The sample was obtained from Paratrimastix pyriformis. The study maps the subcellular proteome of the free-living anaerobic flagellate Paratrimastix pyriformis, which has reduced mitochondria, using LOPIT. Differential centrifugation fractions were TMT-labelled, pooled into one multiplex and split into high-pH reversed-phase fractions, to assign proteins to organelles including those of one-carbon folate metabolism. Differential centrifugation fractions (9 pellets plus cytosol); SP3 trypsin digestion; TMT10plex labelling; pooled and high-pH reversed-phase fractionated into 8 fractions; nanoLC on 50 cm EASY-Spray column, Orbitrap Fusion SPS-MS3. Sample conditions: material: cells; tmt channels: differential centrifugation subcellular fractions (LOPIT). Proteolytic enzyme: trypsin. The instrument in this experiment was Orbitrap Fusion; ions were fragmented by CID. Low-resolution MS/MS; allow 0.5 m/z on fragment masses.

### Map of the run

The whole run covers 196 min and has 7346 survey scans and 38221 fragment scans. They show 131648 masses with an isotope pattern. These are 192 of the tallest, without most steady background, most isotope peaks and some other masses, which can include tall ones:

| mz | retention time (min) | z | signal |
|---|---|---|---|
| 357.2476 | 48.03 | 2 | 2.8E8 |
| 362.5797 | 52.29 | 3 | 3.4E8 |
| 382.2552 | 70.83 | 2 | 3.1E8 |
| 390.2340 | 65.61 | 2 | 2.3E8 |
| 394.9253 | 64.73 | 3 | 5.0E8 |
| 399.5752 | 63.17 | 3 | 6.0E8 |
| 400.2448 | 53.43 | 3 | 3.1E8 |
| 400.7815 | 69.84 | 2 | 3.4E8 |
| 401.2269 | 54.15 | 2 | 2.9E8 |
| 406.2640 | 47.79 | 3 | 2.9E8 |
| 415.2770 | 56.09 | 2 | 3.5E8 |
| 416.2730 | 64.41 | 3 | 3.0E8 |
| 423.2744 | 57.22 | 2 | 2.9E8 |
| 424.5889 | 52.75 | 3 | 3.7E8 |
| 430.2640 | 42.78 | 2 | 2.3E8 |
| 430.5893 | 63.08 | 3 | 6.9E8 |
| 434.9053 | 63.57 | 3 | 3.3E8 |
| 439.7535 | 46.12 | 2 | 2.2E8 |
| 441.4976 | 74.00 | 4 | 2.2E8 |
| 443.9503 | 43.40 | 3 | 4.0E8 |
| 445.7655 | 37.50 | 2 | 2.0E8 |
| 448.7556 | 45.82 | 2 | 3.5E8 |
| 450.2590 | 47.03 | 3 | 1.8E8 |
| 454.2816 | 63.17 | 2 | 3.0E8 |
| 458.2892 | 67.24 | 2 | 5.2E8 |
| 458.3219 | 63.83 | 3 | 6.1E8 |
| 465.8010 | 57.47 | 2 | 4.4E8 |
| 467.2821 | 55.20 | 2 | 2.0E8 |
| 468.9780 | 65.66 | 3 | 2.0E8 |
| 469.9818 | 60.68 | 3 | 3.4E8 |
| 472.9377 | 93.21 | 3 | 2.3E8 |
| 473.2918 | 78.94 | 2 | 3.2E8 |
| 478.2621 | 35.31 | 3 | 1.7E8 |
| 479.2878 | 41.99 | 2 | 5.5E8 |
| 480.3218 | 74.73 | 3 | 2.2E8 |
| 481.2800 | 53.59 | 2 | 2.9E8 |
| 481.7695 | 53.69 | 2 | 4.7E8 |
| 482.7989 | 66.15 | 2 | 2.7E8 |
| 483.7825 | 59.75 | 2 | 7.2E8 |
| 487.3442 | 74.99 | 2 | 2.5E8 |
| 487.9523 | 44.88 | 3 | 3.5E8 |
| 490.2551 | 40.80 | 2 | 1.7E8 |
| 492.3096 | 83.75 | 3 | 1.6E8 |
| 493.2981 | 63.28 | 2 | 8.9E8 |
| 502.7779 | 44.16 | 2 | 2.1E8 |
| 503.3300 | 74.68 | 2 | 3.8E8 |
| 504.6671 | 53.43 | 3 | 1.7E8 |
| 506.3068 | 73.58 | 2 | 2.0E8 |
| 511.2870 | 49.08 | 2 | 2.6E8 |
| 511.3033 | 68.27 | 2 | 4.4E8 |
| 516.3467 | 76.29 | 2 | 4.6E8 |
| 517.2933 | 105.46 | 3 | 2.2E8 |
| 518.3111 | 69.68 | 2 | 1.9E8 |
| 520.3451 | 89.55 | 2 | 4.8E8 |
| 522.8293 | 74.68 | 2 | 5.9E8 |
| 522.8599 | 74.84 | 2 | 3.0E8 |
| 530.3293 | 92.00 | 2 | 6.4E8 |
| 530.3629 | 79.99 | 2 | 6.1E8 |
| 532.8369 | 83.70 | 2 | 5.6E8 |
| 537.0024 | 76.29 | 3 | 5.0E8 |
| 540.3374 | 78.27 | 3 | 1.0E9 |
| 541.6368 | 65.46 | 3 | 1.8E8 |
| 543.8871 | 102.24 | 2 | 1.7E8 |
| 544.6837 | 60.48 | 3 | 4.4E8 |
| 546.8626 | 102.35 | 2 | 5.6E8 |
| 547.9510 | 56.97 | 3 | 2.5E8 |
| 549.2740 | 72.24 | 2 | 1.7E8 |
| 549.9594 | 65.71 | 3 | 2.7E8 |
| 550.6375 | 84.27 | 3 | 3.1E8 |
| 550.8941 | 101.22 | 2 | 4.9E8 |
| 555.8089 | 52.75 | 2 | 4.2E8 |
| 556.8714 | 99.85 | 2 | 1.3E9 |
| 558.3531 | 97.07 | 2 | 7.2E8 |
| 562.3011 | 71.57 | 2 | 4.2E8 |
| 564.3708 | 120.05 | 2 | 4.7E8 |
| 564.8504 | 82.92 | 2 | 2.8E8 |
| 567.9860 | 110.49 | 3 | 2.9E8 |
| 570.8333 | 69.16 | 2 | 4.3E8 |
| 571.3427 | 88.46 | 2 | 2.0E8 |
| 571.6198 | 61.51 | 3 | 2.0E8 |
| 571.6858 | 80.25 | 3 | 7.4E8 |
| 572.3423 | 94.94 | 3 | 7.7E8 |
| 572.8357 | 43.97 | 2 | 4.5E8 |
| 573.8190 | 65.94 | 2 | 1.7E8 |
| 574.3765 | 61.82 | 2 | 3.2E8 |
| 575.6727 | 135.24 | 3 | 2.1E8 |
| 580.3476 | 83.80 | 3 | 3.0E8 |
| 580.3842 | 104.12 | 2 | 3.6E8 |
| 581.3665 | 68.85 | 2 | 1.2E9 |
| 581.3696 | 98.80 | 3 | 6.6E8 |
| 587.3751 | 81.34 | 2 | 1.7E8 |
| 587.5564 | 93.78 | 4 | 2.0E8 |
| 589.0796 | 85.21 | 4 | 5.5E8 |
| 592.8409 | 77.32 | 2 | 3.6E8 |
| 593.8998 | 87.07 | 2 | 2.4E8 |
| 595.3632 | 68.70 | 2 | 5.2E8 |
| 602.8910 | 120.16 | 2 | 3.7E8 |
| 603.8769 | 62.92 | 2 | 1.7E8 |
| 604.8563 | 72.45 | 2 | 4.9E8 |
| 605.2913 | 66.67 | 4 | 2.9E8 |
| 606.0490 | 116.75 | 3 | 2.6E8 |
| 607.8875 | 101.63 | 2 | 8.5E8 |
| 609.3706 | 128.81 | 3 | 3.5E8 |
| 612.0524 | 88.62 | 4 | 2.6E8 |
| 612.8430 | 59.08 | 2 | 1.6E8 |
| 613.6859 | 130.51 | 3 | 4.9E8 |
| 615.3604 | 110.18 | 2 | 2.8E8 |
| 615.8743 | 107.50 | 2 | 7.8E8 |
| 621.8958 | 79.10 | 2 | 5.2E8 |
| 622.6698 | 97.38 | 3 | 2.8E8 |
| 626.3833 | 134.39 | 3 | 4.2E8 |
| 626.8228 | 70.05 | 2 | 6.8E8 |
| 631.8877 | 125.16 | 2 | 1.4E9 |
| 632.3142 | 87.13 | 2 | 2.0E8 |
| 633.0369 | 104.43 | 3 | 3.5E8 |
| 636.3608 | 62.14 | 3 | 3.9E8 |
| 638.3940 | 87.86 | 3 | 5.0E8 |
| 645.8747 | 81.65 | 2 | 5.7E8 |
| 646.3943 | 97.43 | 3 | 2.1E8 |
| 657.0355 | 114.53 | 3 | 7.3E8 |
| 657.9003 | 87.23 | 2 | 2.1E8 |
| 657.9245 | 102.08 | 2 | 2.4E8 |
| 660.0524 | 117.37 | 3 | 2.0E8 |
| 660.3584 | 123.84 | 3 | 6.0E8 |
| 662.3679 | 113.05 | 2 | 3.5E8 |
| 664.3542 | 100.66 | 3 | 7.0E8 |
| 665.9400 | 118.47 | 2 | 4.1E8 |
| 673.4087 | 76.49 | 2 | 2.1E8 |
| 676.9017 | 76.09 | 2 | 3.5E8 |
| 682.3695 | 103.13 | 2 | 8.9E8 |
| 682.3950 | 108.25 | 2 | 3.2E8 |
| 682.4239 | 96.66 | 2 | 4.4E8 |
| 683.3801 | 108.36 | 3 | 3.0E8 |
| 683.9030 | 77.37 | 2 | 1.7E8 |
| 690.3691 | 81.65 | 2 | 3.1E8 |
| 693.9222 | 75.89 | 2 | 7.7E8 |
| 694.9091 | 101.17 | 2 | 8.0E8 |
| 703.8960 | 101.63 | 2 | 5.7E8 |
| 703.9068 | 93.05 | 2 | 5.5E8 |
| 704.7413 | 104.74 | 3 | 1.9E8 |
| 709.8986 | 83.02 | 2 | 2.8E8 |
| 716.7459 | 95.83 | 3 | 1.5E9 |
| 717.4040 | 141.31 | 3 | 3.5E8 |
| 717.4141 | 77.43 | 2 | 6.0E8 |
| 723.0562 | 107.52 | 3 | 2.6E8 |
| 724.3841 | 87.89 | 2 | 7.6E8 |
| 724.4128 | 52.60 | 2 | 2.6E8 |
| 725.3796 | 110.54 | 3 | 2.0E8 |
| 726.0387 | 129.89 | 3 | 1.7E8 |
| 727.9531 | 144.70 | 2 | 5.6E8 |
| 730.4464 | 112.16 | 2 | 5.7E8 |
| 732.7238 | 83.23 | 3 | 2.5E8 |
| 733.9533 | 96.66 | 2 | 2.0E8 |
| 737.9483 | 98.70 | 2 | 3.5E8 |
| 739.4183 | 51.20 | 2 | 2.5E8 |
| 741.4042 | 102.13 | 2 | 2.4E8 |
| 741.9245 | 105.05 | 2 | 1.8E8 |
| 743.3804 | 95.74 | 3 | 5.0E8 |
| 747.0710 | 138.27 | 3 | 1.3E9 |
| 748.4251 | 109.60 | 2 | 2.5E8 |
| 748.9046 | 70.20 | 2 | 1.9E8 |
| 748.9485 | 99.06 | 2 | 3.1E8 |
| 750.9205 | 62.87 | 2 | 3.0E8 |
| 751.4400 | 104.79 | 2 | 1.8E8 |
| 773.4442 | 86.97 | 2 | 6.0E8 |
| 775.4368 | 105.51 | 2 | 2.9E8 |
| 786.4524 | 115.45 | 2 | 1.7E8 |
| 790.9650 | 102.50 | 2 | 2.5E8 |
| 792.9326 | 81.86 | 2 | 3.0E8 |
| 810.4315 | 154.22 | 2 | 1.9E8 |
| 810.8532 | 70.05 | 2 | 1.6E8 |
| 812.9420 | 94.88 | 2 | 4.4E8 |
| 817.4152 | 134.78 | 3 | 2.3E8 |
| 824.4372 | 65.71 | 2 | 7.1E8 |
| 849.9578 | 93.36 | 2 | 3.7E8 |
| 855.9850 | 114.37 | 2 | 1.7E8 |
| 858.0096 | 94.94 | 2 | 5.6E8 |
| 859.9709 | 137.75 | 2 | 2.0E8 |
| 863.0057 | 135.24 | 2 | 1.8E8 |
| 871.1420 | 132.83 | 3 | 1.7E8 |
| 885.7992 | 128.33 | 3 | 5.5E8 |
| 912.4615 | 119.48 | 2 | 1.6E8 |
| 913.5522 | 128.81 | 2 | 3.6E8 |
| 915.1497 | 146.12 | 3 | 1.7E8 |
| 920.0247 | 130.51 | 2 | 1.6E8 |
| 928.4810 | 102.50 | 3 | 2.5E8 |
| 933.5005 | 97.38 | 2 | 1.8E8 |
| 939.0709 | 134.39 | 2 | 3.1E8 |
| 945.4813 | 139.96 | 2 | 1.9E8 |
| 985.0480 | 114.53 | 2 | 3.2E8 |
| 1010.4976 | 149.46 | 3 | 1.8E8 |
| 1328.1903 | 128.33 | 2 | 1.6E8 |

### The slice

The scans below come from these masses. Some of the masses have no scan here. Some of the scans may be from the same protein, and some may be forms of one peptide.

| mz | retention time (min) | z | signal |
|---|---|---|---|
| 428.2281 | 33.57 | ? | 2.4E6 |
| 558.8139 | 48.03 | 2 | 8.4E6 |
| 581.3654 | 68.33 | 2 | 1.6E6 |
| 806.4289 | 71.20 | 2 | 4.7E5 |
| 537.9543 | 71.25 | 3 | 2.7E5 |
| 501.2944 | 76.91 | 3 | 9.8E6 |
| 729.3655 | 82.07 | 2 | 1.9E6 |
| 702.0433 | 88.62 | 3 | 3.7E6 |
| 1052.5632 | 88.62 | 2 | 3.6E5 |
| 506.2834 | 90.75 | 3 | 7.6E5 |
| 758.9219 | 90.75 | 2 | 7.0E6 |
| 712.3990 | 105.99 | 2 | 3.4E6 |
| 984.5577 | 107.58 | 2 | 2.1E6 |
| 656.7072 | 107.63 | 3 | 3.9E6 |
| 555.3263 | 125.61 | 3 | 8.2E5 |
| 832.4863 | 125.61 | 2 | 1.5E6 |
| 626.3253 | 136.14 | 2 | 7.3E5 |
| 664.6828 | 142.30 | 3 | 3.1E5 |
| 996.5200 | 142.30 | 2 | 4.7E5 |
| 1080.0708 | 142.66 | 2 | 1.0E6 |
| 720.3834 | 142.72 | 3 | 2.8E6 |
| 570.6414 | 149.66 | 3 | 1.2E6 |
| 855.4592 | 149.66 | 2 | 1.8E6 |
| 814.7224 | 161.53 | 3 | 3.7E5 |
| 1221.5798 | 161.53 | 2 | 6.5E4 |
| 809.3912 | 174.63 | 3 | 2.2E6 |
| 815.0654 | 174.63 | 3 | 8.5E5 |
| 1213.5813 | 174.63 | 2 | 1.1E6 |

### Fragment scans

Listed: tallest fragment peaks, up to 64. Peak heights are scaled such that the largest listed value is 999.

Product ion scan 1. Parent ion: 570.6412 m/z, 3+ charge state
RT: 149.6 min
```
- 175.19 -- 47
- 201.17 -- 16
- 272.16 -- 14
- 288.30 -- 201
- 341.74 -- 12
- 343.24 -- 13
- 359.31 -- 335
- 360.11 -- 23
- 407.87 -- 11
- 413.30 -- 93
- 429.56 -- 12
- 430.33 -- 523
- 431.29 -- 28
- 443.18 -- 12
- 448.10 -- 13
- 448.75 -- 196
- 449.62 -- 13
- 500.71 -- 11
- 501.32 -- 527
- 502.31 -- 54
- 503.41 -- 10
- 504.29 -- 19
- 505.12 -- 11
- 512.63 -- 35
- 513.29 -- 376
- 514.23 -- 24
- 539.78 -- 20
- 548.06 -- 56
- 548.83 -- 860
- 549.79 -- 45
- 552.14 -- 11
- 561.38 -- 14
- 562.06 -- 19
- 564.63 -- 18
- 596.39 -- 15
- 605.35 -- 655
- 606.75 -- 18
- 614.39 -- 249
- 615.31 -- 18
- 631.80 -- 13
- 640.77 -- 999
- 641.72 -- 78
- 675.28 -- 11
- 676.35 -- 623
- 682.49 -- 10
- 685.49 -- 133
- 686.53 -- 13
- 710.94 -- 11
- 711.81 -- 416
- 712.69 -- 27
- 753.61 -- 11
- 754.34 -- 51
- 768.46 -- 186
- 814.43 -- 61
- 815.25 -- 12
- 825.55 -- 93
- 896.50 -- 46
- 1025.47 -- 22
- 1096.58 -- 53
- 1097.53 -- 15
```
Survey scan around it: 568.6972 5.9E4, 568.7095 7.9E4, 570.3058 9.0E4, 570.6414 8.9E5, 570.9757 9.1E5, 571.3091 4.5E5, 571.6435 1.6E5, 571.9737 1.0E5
Labelled peaks: 175.19 (y1), 288.30 (y2), 359.31 (y3), 413.30 (y4-17 or b5^2+), 430.33 (y4), 431.29 (y4 13C), 448.75 (b6^2+), 501.32 (y5), 502.31 (y5 13C), 513.29 (b7^2+), 548.83 (b8^2+), 605.35 (b9^2+), 614.39 (y6), 615.31 (y6 13C), 640.77 (b10^2+), 676.35 (b11^2+), 685.49 (y7), 686.53 (y7 13C), 711.81 (b12^2+), 754.34 (b4), 768.46 (b13^2+), 814.43 (y8), 815.25 (y8 13C), 825.55 (b5), 896.50 (b6), 1025.47 (b7), 1096.58 (b8), 1097.53 (b8 13C)
Candidates, best first:
* (+229.16)-YMTEAAEALAAALR, 99%

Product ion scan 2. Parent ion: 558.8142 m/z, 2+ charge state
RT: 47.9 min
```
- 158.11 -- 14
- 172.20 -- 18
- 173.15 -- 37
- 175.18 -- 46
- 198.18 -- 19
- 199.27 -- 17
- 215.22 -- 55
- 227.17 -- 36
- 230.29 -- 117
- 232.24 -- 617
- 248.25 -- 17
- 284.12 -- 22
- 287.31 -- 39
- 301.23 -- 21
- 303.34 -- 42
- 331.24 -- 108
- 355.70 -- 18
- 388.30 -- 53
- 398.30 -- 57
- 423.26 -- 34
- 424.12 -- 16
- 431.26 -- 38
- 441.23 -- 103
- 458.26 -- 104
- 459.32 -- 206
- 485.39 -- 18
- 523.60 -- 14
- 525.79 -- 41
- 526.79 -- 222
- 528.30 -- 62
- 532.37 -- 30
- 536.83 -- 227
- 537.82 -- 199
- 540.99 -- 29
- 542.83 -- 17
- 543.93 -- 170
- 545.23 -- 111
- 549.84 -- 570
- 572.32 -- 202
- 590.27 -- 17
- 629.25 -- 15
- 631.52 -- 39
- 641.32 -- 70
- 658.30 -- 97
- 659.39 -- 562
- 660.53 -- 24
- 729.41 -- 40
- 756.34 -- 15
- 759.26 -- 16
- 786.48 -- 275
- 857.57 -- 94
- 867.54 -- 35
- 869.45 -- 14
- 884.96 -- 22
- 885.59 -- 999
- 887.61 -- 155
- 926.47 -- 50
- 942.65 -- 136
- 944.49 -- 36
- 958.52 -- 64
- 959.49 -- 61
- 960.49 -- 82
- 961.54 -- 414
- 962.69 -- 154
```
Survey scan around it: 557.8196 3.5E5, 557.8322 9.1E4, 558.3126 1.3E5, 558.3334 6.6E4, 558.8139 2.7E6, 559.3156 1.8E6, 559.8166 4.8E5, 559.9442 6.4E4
Labelled peaks: 175.18 (y1), 215.22 (y2-17), 232.24 (y2), 303.34 (a1), 331.24 (b1), 388.30 (b2), 431.26 (a3), 441.23 (b3-18 or y4-17), 458.26 (y4), 459.32 (b3), 528.30 (y5-17), 545.23 (y5), 549.84 (p-18^2+), 572.32 (b4), 658.30 (y6), 659.39 (b5), 660.53 (b5 13C), 729.41 (y7), 786.48 (y8), 857.57 (a7), 867.54 (b7-18), 885.59 (b7), 942.65 (b8)
Candidates, best first:
* (+229.16)-TGALSPEGR, 99%

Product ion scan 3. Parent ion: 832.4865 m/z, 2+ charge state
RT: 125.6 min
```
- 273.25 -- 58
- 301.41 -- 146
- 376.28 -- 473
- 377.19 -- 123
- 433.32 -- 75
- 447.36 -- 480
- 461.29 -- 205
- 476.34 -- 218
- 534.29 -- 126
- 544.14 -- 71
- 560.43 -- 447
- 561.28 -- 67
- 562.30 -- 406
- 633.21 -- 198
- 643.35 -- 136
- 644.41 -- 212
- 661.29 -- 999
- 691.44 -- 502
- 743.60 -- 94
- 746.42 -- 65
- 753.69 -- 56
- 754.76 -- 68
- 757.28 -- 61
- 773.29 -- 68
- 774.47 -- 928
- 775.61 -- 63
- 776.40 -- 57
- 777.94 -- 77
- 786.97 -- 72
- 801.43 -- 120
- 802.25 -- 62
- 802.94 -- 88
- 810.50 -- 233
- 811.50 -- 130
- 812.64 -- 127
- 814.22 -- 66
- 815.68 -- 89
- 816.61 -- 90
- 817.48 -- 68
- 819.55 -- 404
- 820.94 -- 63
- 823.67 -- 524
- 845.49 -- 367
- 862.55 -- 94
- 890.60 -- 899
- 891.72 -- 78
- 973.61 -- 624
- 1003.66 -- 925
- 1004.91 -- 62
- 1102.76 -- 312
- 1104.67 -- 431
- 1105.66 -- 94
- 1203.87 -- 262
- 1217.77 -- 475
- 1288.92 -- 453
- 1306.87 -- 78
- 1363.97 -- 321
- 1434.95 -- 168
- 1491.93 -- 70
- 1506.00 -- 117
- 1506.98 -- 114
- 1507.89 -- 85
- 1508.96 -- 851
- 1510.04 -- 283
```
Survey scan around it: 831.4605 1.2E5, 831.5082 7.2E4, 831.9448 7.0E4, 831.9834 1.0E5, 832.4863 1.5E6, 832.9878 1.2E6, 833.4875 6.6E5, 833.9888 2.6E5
Labelled peaks: 273.25 (a1), 301.41 (b1), 376.28 (y1), 377.19 (y1 13C), 433.32 (a2), 447.36 (y2), 461.29 (b2), 534.29 (a3), 560.43 (y3), 561.28 (y3 13C), 562.30 (b3), 643.35 (b4-18), 644.41 (b4-17), 661.29 (b4), 691.44 (y4), 746.42 (a5), 774.47 (b5), 775.61 (b5 13C), 819.55 (y5), 823.67 (p-18^2+), 845.49 (b6), 890.60 (y6), 891.72 (y6 13C), 973.61 (b7), 1003.66 (y7), 1102.76 (y8), 1104.67 (b8), 1105.66 (b8 13C), 1203.87 (y9), 1217.77 (b9), 1363.97 (y10)
Candidates, best first:
* (+229.16)-AC(+57.02)TVLAQMLAK(+229.16), 99%

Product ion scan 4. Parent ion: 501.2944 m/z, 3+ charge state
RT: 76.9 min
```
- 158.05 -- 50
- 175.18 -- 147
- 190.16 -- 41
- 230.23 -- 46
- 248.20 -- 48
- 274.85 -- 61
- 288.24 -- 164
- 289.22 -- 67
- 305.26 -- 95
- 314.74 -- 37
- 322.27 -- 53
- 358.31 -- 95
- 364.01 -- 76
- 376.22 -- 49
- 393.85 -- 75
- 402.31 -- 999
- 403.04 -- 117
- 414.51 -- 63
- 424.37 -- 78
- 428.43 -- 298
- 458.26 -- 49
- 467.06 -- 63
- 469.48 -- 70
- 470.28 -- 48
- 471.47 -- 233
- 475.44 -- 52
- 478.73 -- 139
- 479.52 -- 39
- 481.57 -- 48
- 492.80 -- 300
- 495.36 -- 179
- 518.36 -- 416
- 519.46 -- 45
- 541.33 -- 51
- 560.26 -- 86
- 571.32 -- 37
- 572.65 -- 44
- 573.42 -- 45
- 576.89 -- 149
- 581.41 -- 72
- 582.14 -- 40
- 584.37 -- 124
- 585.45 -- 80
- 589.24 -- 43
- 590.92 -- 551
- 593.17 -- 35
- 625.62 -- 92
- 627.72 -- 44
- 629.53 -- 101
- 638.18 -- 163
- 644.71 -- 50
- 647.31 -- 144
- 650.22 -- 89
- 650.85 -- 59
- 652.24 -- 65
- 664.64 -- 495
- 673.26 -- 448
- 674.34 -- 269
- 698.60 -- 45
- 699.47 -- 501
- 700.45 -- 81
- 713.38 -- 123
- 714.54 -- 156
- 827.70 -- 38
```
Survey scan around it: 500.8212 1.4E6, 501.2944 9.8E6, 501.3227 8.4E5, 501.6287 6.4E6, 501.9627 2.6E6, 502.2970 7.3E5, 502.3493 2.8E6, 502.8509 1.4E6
Labelled peaks: 175.18 (y1), 305.26 (y2-17), 322.27 (y2), 358.31 (b1), 402.31 (y6^2+), 428.43 (b5^2+), 471.47 (b2), 492.80 (b6^2+), 495.36 (p-18^3+), 518.36 (y4), 519.46 (y4 13C), 541.33 (b7^2+), 584.37 (b3), 590.92 (b8^2+), 647.31 (y5), 664.64 (b9^2+), 699.47 (b4), 700.45 (b4 13C)
Candidates, best first:
* (+229.16)-QLIDREPVFR, 99%

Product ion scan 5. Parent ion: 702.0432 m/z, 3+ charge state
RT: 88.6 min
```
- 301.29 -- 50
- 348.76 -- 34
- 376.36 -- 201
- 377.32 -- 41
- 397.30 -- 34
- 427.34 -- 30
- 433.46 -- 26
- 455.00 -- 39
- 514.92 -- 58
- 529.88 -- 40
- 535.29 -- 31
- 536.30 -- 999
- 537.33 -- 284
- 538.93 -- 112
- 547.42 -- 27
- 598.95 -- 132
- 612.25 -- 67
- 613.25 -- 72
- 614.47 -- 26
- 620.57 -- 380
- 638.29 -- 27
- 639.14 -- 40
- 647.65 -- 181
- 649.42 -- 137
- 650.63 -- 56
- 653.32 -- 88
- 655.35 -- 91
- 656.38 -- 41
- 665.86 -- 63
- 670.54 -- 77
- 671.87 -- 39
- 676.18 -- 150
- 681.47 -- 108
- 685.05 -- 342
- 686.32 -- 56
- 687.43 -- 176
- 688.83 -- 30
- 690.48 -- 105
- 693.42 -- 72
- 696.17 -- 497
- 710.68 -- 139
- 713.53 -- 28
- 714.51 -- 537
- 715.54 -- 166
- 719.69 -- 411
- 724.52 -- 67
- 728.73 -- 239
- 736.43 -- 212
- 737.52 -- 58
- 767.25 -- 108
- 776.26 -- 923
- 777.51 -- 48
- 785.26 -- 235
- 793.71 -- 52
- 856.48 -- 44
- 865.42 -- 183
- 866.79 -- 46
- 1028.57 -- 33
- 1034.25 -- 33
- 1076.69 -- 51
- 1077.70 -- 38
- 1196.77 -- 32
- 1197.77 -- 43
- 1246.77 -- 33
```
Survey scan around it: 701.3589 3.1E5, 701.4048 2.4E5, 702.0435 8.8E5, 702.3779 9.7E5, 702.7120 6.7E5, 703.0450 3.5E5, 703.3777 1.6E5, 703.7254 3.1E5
Labelled peaks: 301.29 (b1), 376.36 (y1), 377.32 (y1 13C), 514.92 (y6^2+), 529.88 (b9-18^2+), 536.30 (y2), 537.33 (y2 13C), 538.93 (b9^2+), 598.95 (y8^2+), 613.25 (b4), 620.57 (b10^2+), 647.65 (y9^2+), 649.42 (y3), 685.05 (b11^2+), 714.51 (b5), 715.54 (b5 13C), 719.69 (b12-18^2+), 728.73 (b12^2+), 736.43 (y4), 737.52 (y4 13C), 776.26 (b13-18^2+), 785.26 (b13^2+), 865.42 (y5), 1028.57 (y6), 1076.69 (b9), 1077.70 (b9 13C), 1196.77 (y8)
Candidates, best first:
* (+229.16)-APTNTPPPAYESLC(+57.02)K(+229.16), 99%

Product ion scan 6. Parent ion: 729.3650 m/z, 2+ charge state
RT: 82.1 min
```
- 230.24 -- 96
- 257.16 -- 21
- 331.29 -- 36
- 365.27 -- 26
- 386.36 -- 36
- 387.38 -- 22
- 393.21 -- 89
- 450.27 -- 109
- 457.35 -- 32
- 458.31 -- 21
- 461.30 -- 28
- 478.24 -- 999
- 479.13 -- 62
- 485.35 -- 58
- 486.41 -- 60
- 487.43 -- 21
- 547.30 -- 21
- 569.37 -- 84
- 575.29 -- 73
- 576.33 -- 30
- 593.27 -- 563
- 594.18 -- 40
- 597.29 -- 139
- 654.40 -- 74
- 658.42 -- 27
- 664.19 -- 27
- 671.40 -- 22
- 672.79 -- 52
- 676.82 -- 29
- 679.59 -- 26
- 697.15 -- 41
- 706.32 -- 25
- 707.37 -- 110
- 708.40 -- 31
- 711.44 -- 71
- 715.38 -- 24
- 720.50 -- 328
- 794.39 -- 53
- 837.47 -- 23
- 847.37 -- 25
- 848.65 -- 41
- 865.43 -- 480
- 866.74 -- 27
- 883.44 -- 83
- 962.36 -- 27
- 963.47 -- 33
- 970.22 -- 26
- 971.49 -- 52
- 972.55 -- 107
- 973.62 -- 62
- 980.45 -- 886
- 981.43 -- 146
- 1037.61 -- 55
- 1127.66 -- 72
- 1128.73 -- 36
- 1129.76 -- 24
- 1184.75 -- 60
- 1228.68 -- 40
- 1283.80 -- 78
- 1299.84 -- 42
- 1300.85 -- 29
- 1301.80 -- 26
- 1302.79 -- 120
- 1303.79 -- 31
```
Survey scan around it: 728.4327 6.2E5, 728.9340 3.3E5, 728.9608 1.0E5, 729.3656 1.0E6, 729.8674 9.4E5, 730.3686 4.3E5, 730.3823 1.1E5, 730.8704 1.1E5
Labelled peaks: 257.16 (y2-17), 331.29 (b1), 450.27 (a2), 478.24 (y4), 479.13 (y4 13C), 593.27 (y5), 594.18 (y5 13C), 707.37 (b4), 708.40 (b4 13C), 720.50 (p-18^2+), 794.39 (b5), 837.47 (a6), 865.43 (y8), 980.45 (y9), 981.43 (y9 13C), 1037.61 (b8), 1127.66 (y10), 1128.73 (y10 13C)
Candidates, best first:
* (+229.16)-TFDNSAN(+0.98)GFVR, 85%

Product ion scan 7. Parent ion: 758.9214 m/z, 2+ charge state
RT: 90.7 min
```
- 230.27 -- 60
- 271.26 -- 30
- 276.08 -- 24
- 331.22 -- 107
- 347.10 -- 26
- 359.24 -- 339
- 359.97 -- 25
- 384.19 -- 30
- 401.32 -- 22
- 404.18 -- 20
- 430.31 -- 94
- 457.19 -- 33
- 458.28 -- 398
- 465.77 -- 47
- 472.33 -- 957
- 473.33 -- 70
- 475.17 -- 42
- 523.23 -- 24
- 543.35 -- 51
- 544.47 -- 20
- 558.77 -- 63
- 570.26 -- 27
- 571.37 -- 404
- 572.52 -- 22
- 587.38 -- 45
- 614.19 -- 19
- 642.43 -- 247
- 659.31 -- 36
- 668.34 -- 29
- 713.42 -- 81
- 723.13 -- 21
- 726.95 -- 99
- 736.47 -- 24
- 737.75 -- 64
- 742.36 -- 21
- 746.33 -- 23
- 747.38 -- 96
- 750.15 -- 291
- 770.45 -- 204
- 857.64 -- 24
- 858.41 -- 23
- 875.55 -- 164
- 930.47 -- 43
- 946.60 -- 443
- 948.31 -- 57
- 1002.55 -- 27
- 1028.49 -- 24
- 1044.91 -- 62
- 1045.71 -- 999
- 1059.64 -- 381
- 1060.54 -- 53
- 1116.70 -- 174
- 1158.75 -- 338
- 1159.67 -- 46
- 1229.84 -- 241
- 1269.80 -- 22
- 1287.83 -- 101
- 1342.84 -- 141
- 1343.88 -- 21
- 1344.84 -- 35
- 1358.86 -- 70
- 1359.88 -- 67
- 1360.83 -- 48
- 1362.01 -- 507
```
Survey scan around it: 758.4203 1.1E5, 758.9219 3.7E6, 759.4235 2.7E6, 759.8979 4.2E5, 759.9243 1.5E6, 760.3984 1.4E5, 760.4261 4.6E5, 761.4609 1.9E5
Labelled peaks: 271.26 (y2-17), 331.22 (a1), 359.24 (b1), 401.32 (y3), 430.31 (a2), 458.28 (b2), 472.33 (y4), 473.33 (y4 13C), 543.35 (a3), 571.37 (b3), 572.52 (b3 13C), 587.38 (y5), 642.43 (b4), 747.38 (y6), 750.15 (p-18^2+), 770.45 (b5), 857.64 (y7-18), 875.55 (y7), 930.47 (b6), 946.60 (y8), 1028.49 (b7-17), 1045.71 (b7), 1059.64 (y9), 1060.54 (y9 13C), 1116.70 (b8), 1158.75 (y10), 1159.67 (y10 13C), 1229.84 (b9), 1342.84 (b10), 1343.88 (b10 13C)
Candidates, best first:
* (+229.16)-EVIAQC(+57.02)DALIR, 99%

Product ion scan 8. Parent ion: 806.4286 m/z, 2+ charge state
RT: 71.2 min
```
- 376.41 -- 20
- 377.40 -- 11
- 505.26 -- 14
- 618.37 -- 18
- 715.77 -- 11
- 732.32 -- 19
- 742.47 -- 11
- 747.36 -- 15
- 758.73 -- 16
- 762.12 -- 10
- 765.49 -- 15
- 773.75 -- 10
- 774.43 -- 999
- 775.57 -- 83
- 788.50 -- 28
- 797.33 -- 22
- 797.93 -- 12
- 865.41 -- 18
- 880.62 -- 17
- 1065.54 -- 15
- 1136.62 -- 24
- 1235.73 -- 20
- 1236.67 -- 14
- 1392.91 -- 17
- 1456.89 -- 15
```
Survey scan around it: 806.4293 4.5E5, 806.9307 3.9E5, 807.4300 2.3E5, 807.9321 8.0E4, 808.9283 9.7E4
Labelled peaks: 376.41 (y1), 747.36 (b5), 797.33 (p-18^2+), 1136.62 (y8)
Candidates, best first:
* (+229.16)-M(+15.99)VAAEC(+57.02)SLEK(+229.16), 90%

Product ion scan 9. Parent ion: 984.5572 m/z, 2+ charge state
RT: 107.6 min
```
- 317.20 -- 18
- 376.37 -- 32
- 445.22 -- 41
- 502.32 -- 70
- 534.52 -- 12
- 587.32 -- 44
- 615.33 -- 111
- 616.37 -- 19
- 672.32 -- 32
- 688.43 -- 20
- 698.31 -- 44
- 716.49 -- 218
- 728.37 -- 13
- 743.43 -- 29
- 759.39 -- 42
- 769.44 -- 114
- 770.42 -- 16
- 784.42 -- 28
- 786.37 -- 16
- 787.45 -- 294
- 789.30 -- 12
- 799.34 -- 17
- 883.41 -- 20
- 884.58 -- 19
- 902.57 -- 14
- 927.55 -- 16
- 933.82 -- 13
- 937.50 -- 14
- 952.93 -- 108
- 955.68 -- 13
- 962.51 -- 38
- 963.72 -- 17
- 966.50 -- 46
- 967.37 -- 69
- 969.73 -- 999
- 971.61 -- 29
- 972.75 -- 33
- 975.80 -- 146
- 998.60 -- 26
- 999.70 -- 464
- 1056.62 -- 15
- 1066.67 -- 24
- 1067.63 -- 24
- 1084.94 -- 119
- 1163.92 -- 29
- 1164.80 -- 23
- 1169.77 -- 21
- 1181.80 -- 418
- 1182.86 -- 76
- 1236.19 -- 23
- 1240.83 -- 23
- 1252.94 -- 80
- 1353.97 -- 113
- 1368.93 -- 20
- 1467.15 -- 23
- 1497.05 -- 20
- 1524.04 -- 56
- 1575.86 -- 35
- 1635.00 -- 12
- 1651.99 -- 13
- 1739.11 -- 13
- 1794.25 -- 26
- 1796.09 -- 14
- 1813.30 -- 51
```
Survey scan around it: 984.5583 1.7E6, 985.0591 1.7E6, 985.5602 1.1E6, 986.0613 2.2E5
Labelled peaks: 445.22 (b2), 502.32 (b3), 587.32 (a4), 615.33 (b4), 616.37 (b4 13C), 688.43 (a5), 716.49 (b5), 759.39 (a6), 769.44 (b6-18), 787.45 (b6), 969.73 (y9), 971.61 (a8), 975.80 (p-18^2+), 999.70 (b8), 1066.67 (y10-18), 1084.94 (y10), 1163.92 (y11-18), 1169.77 (b10), 1181.80 (y11), 1182.86 (y11 13C), 1240.83 (b11), 1252.94 (y12), 1353.97 (y13), 1368.93 (b12), 1467.15 (y14), 1497.05 (b13), 1524.04 (y15), 1794.25 (b16)
Candidates, best first:
* (+229.16)-SQGLTAPN(+0.98)GLAQQALLR, 99%

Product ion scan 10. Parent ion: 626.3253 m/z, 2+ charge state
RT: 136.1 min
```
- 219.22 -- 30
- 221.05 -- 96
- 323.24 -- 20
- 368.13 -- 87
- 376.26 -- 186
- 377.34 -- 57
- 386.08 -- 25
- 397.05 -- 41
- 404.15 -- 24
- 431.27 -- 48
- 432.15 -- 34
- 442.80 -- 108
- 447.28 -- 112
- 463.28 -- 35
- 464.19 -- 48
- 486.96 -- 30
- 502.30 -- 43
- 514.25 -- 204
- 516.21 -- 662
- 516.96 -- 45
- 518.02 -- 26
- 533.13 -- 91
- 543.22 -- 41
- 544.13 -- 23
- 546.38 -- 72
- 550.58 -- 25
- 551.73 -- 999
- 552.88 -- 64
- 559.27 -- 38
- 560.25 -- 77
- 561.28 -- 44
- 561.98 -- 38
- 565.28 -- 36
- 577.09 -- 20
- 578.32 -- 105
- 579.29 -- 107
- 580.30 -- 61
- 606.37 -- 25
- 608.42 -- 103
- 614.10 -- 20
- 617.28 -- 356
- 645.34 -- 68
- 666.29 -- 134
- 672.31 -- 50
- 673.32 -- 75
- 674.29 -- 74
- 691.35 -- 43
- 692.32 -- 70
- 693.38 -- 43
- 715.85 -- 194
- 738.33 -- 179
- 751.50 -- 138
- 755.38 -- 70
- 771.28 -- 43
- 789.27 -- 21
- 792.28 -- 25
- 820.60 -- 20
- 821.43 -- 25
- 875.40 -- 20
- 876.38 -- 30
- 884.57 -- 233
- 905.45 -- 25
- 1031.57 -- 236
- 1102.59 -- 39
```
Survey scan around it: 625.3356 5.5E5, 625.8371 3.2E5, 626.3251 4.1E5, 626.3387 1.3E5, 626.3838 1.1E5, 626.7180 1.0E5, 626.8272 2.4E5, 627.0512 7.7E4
Labelled peaks: 221.05 (y2), 368.13 (y3), 514.25 (b3), 617.28 (p-18^2+), 738.33 (y6), 771.28 (b5), 884.57 (b6), 1031.57 (b7), 1102.59 (b8)
Candidates, best first:
* (+229.16)-VGQPC(+57.02)LFAM, 95%

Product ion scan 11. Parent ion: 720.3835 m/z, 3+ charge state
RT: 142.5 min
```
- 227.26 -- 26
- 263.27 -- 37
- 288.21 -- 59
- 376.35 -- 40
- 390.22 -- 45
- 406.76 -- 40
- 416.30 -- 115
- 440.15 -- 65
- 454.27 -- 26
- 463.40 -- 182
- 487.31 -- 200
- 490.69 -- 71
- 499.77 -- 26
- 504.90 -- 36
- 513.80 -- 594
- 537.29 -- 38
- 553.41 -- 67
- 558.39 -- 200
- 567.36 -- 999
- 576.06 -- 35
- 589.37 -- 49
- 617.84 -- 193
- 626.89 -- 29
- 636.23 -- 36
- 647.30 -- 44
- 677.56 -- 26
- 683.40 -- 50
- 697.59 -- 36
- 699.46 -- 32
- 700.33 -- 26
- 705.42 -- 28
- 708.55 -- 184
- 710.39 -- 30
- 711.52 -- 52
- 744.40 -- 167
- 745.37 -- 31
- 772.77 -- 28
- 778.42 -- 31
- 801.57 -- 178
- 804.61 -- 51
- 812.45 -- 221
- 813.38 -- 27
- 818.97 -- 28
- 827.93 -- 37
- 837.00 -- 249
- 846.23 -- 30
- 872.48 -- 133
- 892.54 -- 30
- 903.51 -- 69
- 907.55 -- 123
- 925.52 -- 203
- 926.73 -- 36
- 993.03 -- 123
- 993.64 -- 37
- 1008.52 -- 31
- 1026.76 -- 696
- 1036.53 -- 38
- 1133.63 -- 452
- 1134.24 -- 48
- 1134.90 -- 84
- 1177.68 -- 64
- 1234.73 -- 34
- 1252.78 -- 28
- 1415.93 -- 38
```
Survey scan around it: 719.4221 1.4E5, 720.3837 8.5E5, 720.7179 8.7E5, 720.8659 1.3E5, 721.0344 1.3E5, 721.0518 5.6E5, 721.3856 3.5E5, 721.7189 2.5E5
Labelled peaks: 288.21 (y2), 416.30 (y3), 454.27 (y7^2+), 463.40 (b7^2+), 487.31 (y4), 504.90 (b8-18^2+), 513.80 (b8^2+), 553.41 (b9-18^2+), 558.39 (y5), 567.36 (y9^2+), 617.84 (y10^2+ or b10-18^2+), 626.89 (b10^2+), 683.40 (b5), 699.46 (b11-18^2+), 708.55 (b11^2+), 744.40 (y6), 745.37 (y6 13C), 801.57 (b12^2+), 812.45 (b6), 813.38 (b6 13C), 827.93 (b13-18^2+), 837.00 (b13^2+), 872.48 (b14^2+), 907.55 (y7 or b7-18), 925.52 (b7), 993.03 (b16^2+), 1026.76 (b8), 1036.53 (y8), 1133.63 (y9), 1252.78 (b10)
Candidates, best first:
* (+229.16)-PIGGEELTPEYWAAQLR, 99%

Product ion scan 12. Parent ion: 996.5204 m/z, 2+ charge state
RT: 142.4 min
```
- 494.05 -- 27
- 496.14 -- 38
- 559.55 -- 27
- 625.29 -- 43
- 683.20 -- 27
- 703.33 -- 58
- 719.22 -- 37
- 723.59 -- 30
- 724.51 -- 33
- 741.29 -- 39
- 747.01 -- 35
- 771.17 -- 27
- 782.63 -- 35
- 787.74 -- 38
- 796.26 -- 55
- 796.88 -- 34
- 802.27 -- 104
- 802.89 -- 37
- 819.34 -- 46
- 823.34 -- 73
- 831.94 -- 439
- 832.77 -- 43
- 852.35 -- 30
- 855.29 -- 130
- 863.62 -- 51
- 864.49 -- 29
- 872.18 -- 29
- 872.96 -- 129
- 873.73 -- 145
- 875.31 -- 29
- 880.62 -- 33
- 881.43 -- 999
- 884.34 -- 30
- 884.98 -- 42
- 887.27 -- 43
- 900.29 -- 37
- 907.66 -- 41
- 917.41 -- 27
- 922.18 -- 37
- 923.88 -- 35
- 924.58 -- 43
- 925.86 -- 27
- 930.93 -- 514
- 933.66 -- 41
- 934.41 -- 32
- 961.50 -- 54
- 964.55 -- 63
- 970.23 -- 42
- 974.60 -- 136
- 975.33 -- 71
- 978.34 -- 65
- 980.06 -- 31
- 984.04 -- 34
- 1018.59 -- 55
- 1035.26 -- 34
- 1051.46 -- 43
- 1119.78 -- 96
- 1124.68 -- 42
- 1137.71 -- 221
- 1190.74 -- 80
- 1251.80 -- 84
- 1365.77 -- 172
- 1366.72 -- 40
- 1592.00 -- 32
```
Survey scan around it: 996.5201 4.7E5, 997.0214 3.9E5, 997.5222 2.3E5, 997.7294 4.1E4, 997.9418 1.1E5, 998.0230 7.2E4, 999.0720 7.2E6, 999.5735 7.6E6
Labelled peaks: 703.33 (b4), 723.59 (y7-18), 724.51 (y7-17), 802.27 (b5), 855.29 (y8 or b6-18), 873.73 (b6), 974.60 (b7), 1018.59 (y9), 1119.78 (y10), 1137.71 (b8), 1190.74 (y11), 1251.80 (b9), 1365.77 (b10), 1366.72 (b10 13C), 1592.00 (b12)
Candidates, best first:
* (+229.16)-EALC(+57.02)VATYNNPEAVVL, 99%

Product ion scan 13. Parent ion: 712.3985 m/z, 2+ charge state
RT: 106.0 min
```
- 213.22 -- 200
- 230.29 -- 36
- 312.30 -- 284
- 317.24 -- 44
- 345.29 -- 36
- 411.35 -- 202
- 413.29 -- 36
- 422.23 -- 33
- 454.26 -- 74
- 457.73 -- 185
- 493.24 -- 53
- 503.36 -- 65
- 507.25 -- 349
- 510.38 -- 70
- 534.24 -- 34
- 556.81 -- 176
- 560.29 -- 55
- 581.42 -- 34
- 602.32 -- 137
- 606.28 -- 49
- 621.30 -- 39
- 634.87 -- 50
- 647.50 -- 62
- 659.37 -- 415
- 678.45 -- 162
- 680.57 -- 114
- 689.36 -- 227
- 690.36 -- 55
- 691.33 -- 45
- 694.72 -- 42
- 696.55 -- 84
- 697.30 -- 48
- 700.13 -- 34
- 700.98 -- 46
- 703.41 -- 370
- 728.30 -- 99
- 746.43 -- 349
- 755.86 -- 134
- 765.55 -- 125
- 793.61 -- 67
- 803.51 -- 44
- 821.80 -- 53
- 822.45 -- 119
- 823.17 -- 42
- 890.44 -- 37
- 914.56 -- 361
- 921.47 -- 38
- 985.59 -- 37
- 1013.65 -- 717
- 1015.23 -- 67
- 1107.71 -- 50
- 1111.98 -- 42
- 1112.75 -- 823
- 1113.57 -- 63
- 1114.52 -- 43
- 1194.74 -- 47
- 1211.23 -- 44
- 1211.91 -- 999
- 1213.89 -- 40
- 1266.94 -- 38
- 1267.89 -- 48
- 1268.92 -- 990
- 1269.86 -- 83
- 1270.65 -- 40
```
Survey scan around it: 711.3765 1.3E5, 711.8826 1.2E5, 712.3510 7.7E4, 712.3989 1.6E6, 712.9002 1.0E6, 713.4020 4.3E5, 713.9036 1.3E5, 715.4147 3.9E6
Labelled peaks: 213.22 (y2), 312.30 (y3), 317.24 (b1), 411.35 (y4), 503.36 (b2), 510.38 (y5), 560.29 (b3), 581.42 (y6), 659.37 (b4), 678.45 (y7), 703.41 (p-18^2+), 746.43 (b5), 765.55 (y8), 914.56 (b7), 1013.65 (b8), 1107.71 (y11), 1112.75 (b9), 1113.57 (b9 13C), 1211.91 (b10), 1268.92 (b11), 1269.86 (b11 13C)
Candidates, best first:
* (+229.16)-SWGVSPAVVVGH, 99%

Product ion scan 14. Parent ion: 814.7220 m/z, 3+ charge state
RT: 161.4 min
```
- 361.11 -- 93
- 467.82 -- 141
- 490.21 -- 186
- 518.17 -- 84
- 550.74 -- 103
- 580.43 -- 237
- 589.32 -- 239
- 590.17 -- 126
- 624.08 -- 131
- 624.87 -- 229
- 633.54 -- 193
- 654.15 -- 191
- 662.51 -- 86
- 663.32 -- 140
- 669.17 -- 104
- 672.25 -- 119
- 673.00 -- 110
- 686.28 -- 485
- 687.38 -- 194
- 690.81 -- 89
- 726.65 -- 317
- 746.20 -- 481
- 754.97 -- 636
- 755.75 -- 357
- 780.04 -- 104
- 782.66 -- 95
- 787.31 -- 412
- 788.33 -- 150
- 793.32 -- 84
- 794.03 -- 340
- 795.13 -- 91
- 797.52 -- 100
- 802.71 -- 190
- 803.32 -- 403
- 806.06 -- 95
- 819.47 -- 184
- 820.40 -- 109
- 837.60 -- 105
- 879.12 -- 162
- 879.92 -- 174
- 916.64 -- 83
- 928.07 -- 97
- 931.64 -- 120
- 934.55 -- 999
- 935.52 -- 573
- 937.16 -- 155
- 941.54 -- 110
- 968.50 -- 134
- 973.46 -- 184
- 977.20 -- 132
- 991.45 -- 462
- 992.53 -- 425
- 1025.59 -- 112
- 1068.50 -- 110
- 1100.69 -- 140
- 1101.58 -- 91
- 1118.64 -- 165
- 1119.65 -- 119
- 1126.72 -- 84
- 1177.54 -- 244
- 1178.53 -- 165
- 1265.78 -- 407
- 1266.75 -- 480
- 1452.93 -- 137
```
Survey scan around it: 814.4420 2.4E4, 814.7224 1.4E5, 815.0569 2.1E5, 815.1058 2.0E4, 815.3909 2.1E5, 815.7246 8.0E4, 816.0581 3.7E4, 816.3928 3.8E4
Labelled peaks: 361.11 (y3), 467.82 (y8^2+ or b6^2+), 490.21 (y4), 580.43 (y10-18^2+), 589.32 (y5), 633.54 (b9^2+), 672.25 (b4), 686.28 (y6), 687.38 (y6 13C), 726.65 (b10^2+), 754.97 (y13^2+ or b11^2+), 787.31 (y7), 788.33 (y7 13C), 803.32 (y14-18^2+), 819.47 (b5), 820.40 (b5 13C), 879.12 (b13^2+), 934.55 (b6 or y8), 973.46 (y9-18), 977.20 (b15^2+), 991.45 (y9), 1118.64 (b8), 1119.65 (b8 13C), 1177.54 (y10), 1178.53 (y10 13C), 1265.78 (b9)
Candidates, best first:
* (+229.16)-DVDLFDPSFWGM(+15.99)TPVEADR, 99%

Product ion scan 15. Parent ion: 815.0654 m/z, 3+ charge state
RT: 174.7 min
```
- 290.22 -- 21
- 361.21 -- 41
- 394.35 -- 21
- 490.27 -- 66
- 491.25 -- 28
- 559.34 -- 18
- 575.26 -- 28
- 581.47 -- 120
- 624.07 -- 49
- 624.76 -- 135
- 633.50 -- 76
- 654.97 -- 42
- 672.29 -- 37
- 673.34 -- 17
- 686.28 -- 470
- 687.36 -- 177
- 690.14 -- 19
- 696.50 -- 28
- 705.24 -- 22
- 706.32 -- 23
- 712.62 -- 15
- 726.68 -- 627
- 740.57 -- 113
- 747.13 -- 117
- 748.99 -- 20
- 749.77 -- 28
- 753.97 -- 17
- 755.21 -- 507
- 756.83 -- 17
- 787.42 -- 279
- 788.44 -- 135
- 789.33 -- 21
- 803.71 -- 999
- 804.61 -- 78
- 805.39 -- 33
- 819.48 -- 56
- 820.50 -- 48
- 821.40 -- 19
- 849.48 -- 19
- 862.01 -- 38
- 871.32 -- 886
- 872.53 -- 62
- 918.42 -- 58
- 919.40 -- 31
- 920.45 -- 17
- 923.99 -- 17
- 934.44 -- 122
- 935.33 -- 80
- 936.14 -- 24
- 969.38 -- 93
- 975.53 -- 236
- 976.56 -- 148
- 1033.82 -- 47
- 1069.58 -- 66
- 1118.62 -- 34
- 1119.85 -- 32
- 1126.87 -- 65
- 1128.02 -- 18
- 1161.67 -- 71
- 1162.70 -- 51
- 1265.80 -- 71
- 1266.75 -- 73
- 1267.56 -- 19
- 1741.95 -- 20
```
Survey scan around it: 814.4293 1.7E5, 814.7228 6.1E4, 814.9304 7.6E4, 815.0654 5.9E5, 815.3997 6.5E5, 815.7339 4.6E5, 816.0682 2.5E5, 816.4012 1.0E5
Labelled peaks: 290.22 (y2), 361.21 (y3), 394.35 (y7^2+), 490.27 (y4), 491.25 (y4 13C), 559.34 (b3), 624.76 (b9-18^2+ or b9-17^2+), 633.50 (b9^2+), 672.29 (b4), 673.34 (b4 13C), 686.28 (y6), 687.36 (y6 13C), 706.32 (y12^2+), 726.68 (b10^2+), 755.21 (y13^2+ or b11^2+), 787.42 (y7), 788.44 (y7 13C), 819.48 (b5), 918.42 (b14-18^2+), 934.44 (y8 or b6), 1118.62 (b8)
Candidates, best first:
* (+229.16)-DVDLFDPSFWGM(+15.99)TPVEADR as its M+1 isotope, 60%
* (+229.16)-DVDLFDPSFW(+15.99)GMTPVEADR as its M+1 isotope, 30%

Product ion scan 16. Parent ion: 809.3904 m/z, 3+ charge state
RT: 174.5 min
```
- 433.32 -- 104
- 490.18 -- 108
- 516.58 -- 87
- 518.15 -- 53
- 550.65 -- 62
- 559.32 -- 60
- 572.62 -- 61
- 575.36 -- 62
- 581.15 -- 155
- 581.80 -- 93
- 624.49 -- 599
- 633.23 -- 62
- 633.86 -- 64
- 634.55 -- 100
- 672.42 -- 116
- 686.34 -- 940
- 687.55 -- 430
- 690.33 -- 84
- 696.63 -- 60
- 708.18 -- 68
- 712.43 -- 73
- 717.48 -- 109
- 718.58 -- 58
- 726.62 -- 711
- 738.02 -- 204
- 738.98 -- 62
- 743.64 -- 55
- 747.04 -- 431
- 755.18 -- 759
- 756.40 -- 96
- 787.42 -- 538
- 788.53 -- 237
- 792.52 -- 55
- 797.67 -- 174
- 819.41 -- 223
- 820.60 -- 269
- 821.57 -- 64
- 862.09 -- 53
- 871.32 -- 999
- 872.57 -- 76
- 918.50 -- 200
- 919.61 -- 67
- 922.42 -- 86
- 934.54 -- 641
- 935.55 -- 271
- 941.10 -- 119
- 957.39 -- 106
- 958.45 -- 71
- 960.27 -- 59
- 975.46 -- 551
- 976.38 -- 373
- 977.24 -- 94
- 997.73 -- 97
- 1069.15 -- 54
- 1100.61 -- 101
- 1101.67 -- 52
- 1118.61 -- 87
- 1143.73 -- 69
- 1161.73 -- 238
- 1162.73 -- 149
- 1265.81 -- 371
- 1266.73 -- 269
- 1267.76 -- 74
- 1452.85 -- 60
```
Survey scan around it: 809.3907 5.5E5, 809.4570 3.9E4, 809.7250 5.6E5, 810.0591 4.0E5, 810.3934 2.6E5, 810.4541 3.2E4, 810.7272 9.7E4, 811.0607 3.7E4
Against scan 14, this peptide measures about 15.99 Da lighter. Shared peaks include that scan's b4, b5, b8, b9, b10^2+, y4, y6 and y7. Shifted by that mass, divided by the ion's charge: that scan's b13^2+ to 871.32, y9 to 975.46.
Labelled peaks: 490.18 (y4), 559.32 (b3), 624.49 (b9-18^2+), 672.42 (b4), 686.34 (y6), 717.48 (b10-18^2+), 726.62 (b10^2+), 738.02 (y13-18^2+), 747.04 (y13^2+), 755.18 (b11^2+), 787.42 (y7), 788.53 (y7 13C), 819.41 (b5), 820.60 (b12^2+), 862.09 (b13-18^2+), 871.32 (b13^2+), 918.50 (y8), 934.54 (b6 or y16^2+), 975.46 (y9), 976.38 (y9 13C), 1069.15 (b17^2+), 1100.61 (b8-18), 1101.67 (b8-18 13C), 1118.61 (b8), 1265.81 (b9), 1266.73 (b9 13C)
Candidates, best first:
* (+229.16)-DVDLFDPSFWGMTPVEADR, 99%

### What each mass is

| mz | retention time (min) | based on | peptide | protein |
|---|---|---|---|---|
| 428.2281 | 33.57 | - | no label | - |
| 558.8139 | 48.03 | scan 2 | (+229.16)-TGALSPEGR | 6-deoxyerythronolide-B synthase EryA1 (A0ABQ8UUU9) |
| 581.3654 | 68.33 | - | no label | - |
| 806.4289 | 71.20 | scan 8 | (+229.16)-M(+15.99)VAAEC(+57.02)SLEK(+229.16) | 6-deoxyerythronolide-B synthase EryA1 (A0ABQ8UUU9) |
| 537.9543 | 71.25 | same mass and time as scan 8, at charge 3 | (+229.16)-M(+15.99)VAAEC(+57.02)SLEK(+229.16) | 6-deoxyerythronolide-B synthase EryA1 (A0ABQ8UUU9) |
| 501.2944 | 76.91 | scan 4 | (+229.16)-QLIDREPVFR | 6-deoxyerythronolide-B synthase EryA1 (A0ABQ8UUU9) |
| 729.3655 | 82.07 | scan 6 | (+229.16)-TFDNSAN(+0.98)GFVR | 6-deoxyerythronolide-B synthase EryA1 (A0ABQ8UUU9) |
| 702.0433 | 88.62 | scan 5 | (+229.16)-APTNTPPPAYESLC(+57.02)K(+229.16) | 6-deoxyerythronolide-B synthase EryA1 (A0ABQ8UUU9) |
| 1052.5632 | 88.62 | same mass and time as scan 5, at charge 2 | (+229.16)-APTNTPPPAYESLC(+57.02)K(+229.16) | 6-deoxyerythronolide-B synthase EryA1 (A0ABQ8UUU9) |
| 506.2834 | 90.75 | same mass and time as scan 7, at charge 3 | (+229.16)-EVIAQC(+57.02)DALIR | 6-deoxyerythronolide-B synthase EryA1 (A0ABQ8UUU9) |
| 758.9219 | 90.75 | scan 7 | (+229.16)-EVIAQC(+57.02)DALIR | 6-deoxyerythronolide-B synthase EryA1 (A0ABQ8UUU9) |
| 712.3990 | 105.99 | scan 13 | (+229.16)-SWGVSPAVVVGH | 6-deoxyerythronolide-B synthase EryA1 (A0ABQ8UUU9) |
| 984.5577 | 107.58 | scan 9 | (+229.16)-SQGLTAPN(+0.98)GLAQQALLR | 6-deoxyerythronolide-B synthase EryA1 (A0ABQ8UUU9) |
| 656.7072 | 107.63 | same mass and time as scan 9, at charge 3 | (+229.16)-SQGLTAPN(+0.98)GLAQQALLR | 6-deoxyerythronolide-B synthase EryA1 (A0ABQ8UUU9) |
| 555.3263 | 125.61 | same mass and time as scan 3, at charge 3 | (+229.16)-AC(+57.02)TVLAQMLAK(+229.16) | 6-deoxyerythronolide-B synthase EryA1 (A0ABQ8UUU9) |
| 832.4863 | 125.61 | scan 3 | (+229.16)-AC(+57.02)TVLAQMLAK(+229.16) | 6-deoxyerythronolide-B synthase EryA1 (A0ABQ8UUU9) |
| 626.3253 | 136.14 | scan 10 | (+229.16)-VGQPC(+57.02)LFAM | 6-deoxyerythronolide-B synthase EryA1 (A0ABQ8UUU9) |
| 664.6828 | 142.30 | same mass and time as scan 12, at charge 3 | (+229.16)-EALC(+57.02)VATYNNPEAVVL | 6-deoxyerythronolide-B synthase EryA1 (A0ABQ8UUU9) |
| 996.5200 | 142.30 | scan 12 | (+229.16)-EALC(+57.02)VATYNNPEAVVL | 6-deoxyerythronolide-B synthase EryA1 (A0ABQ8UUU9) |
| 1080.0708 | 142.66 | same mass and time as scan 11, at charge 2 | (+229.16)-PIGGEELTPEYWAAQLR | 6-deoxyerythronolide-B synthase EryA1 (A0ABQ8UUU9) |
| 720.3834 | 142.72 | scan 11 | (+229.16)-PIGGEELTPEYWAAQLR | 6-deoxyerythronolide-B synthase EryA1 (A0ABQ8UUU9) |
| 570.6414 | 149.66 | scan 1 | (+229.16)-YMTEAAEALAAALR | 6-deoxyerythronolide-B synthase EryA1 (A0ABQ8UUU9) |
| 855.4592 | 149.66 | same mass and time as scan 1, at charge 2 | (+229.16)-YMTEAAEALAAALR | 6-deoxyerythronolide-B synthase EryA1 (A0ABQ8UUU9) |
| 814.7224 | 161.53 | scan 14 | (+229.16)-DVDLFDPSFWGM(+15.99)TPVEADR | 6-deoxyerythronolide-B synthase EryA1 (A0ABQ8UUU9) |
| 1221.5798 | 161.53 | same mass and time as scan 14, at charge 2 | (+229.16)-DVDLFDPSFWGM(+15.99)TPVEADR | 6-deoxyerythronolide-B synthase EryA1 (A0ABQ8UUU9) |
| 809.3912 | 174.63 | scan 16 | (+229.16)-DVDLFDPSFWGMTPVEADR | 6-deoxyerythronolide-B synthase EryA1 (A0ABQ8UUU9) |
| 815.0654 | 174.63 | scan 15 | (+229.16)-DVDLFDPSFWGM(+15.99)TPVEADR as its M+1 isotope (site uncertain) | 6-deoxyerythronolide-B synthase EryA1 (A0ABQ8UUU9) |
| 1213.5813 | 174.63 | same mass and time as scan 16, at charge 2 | (+229.16)-DVDLFDPSFWGMTPVEADR | 6-deoxyerythronolide-B synthase EryA1 (A0ABQ8UUU9) |

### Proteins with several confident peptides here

- Scans 1, 2, 3, 4, 5, 6, 7, 8, 9, 10, 11, 12, 13, 14, 15 and 16: 14 peptides of 6-deoxyerythronolide-B synthase EryA1 (PAPYR_2110, A0ABQ8UUU9). These scans cover residues 1449-1457, 1520-1529, 2088-2102, 2260-2270, 2494-2512, 2641-2649, 2652-2662, 2699-2715, 3001-3021, 3070-3081, 3145-3160, 3194-3207 and 3229-3245 of its 6229 residues.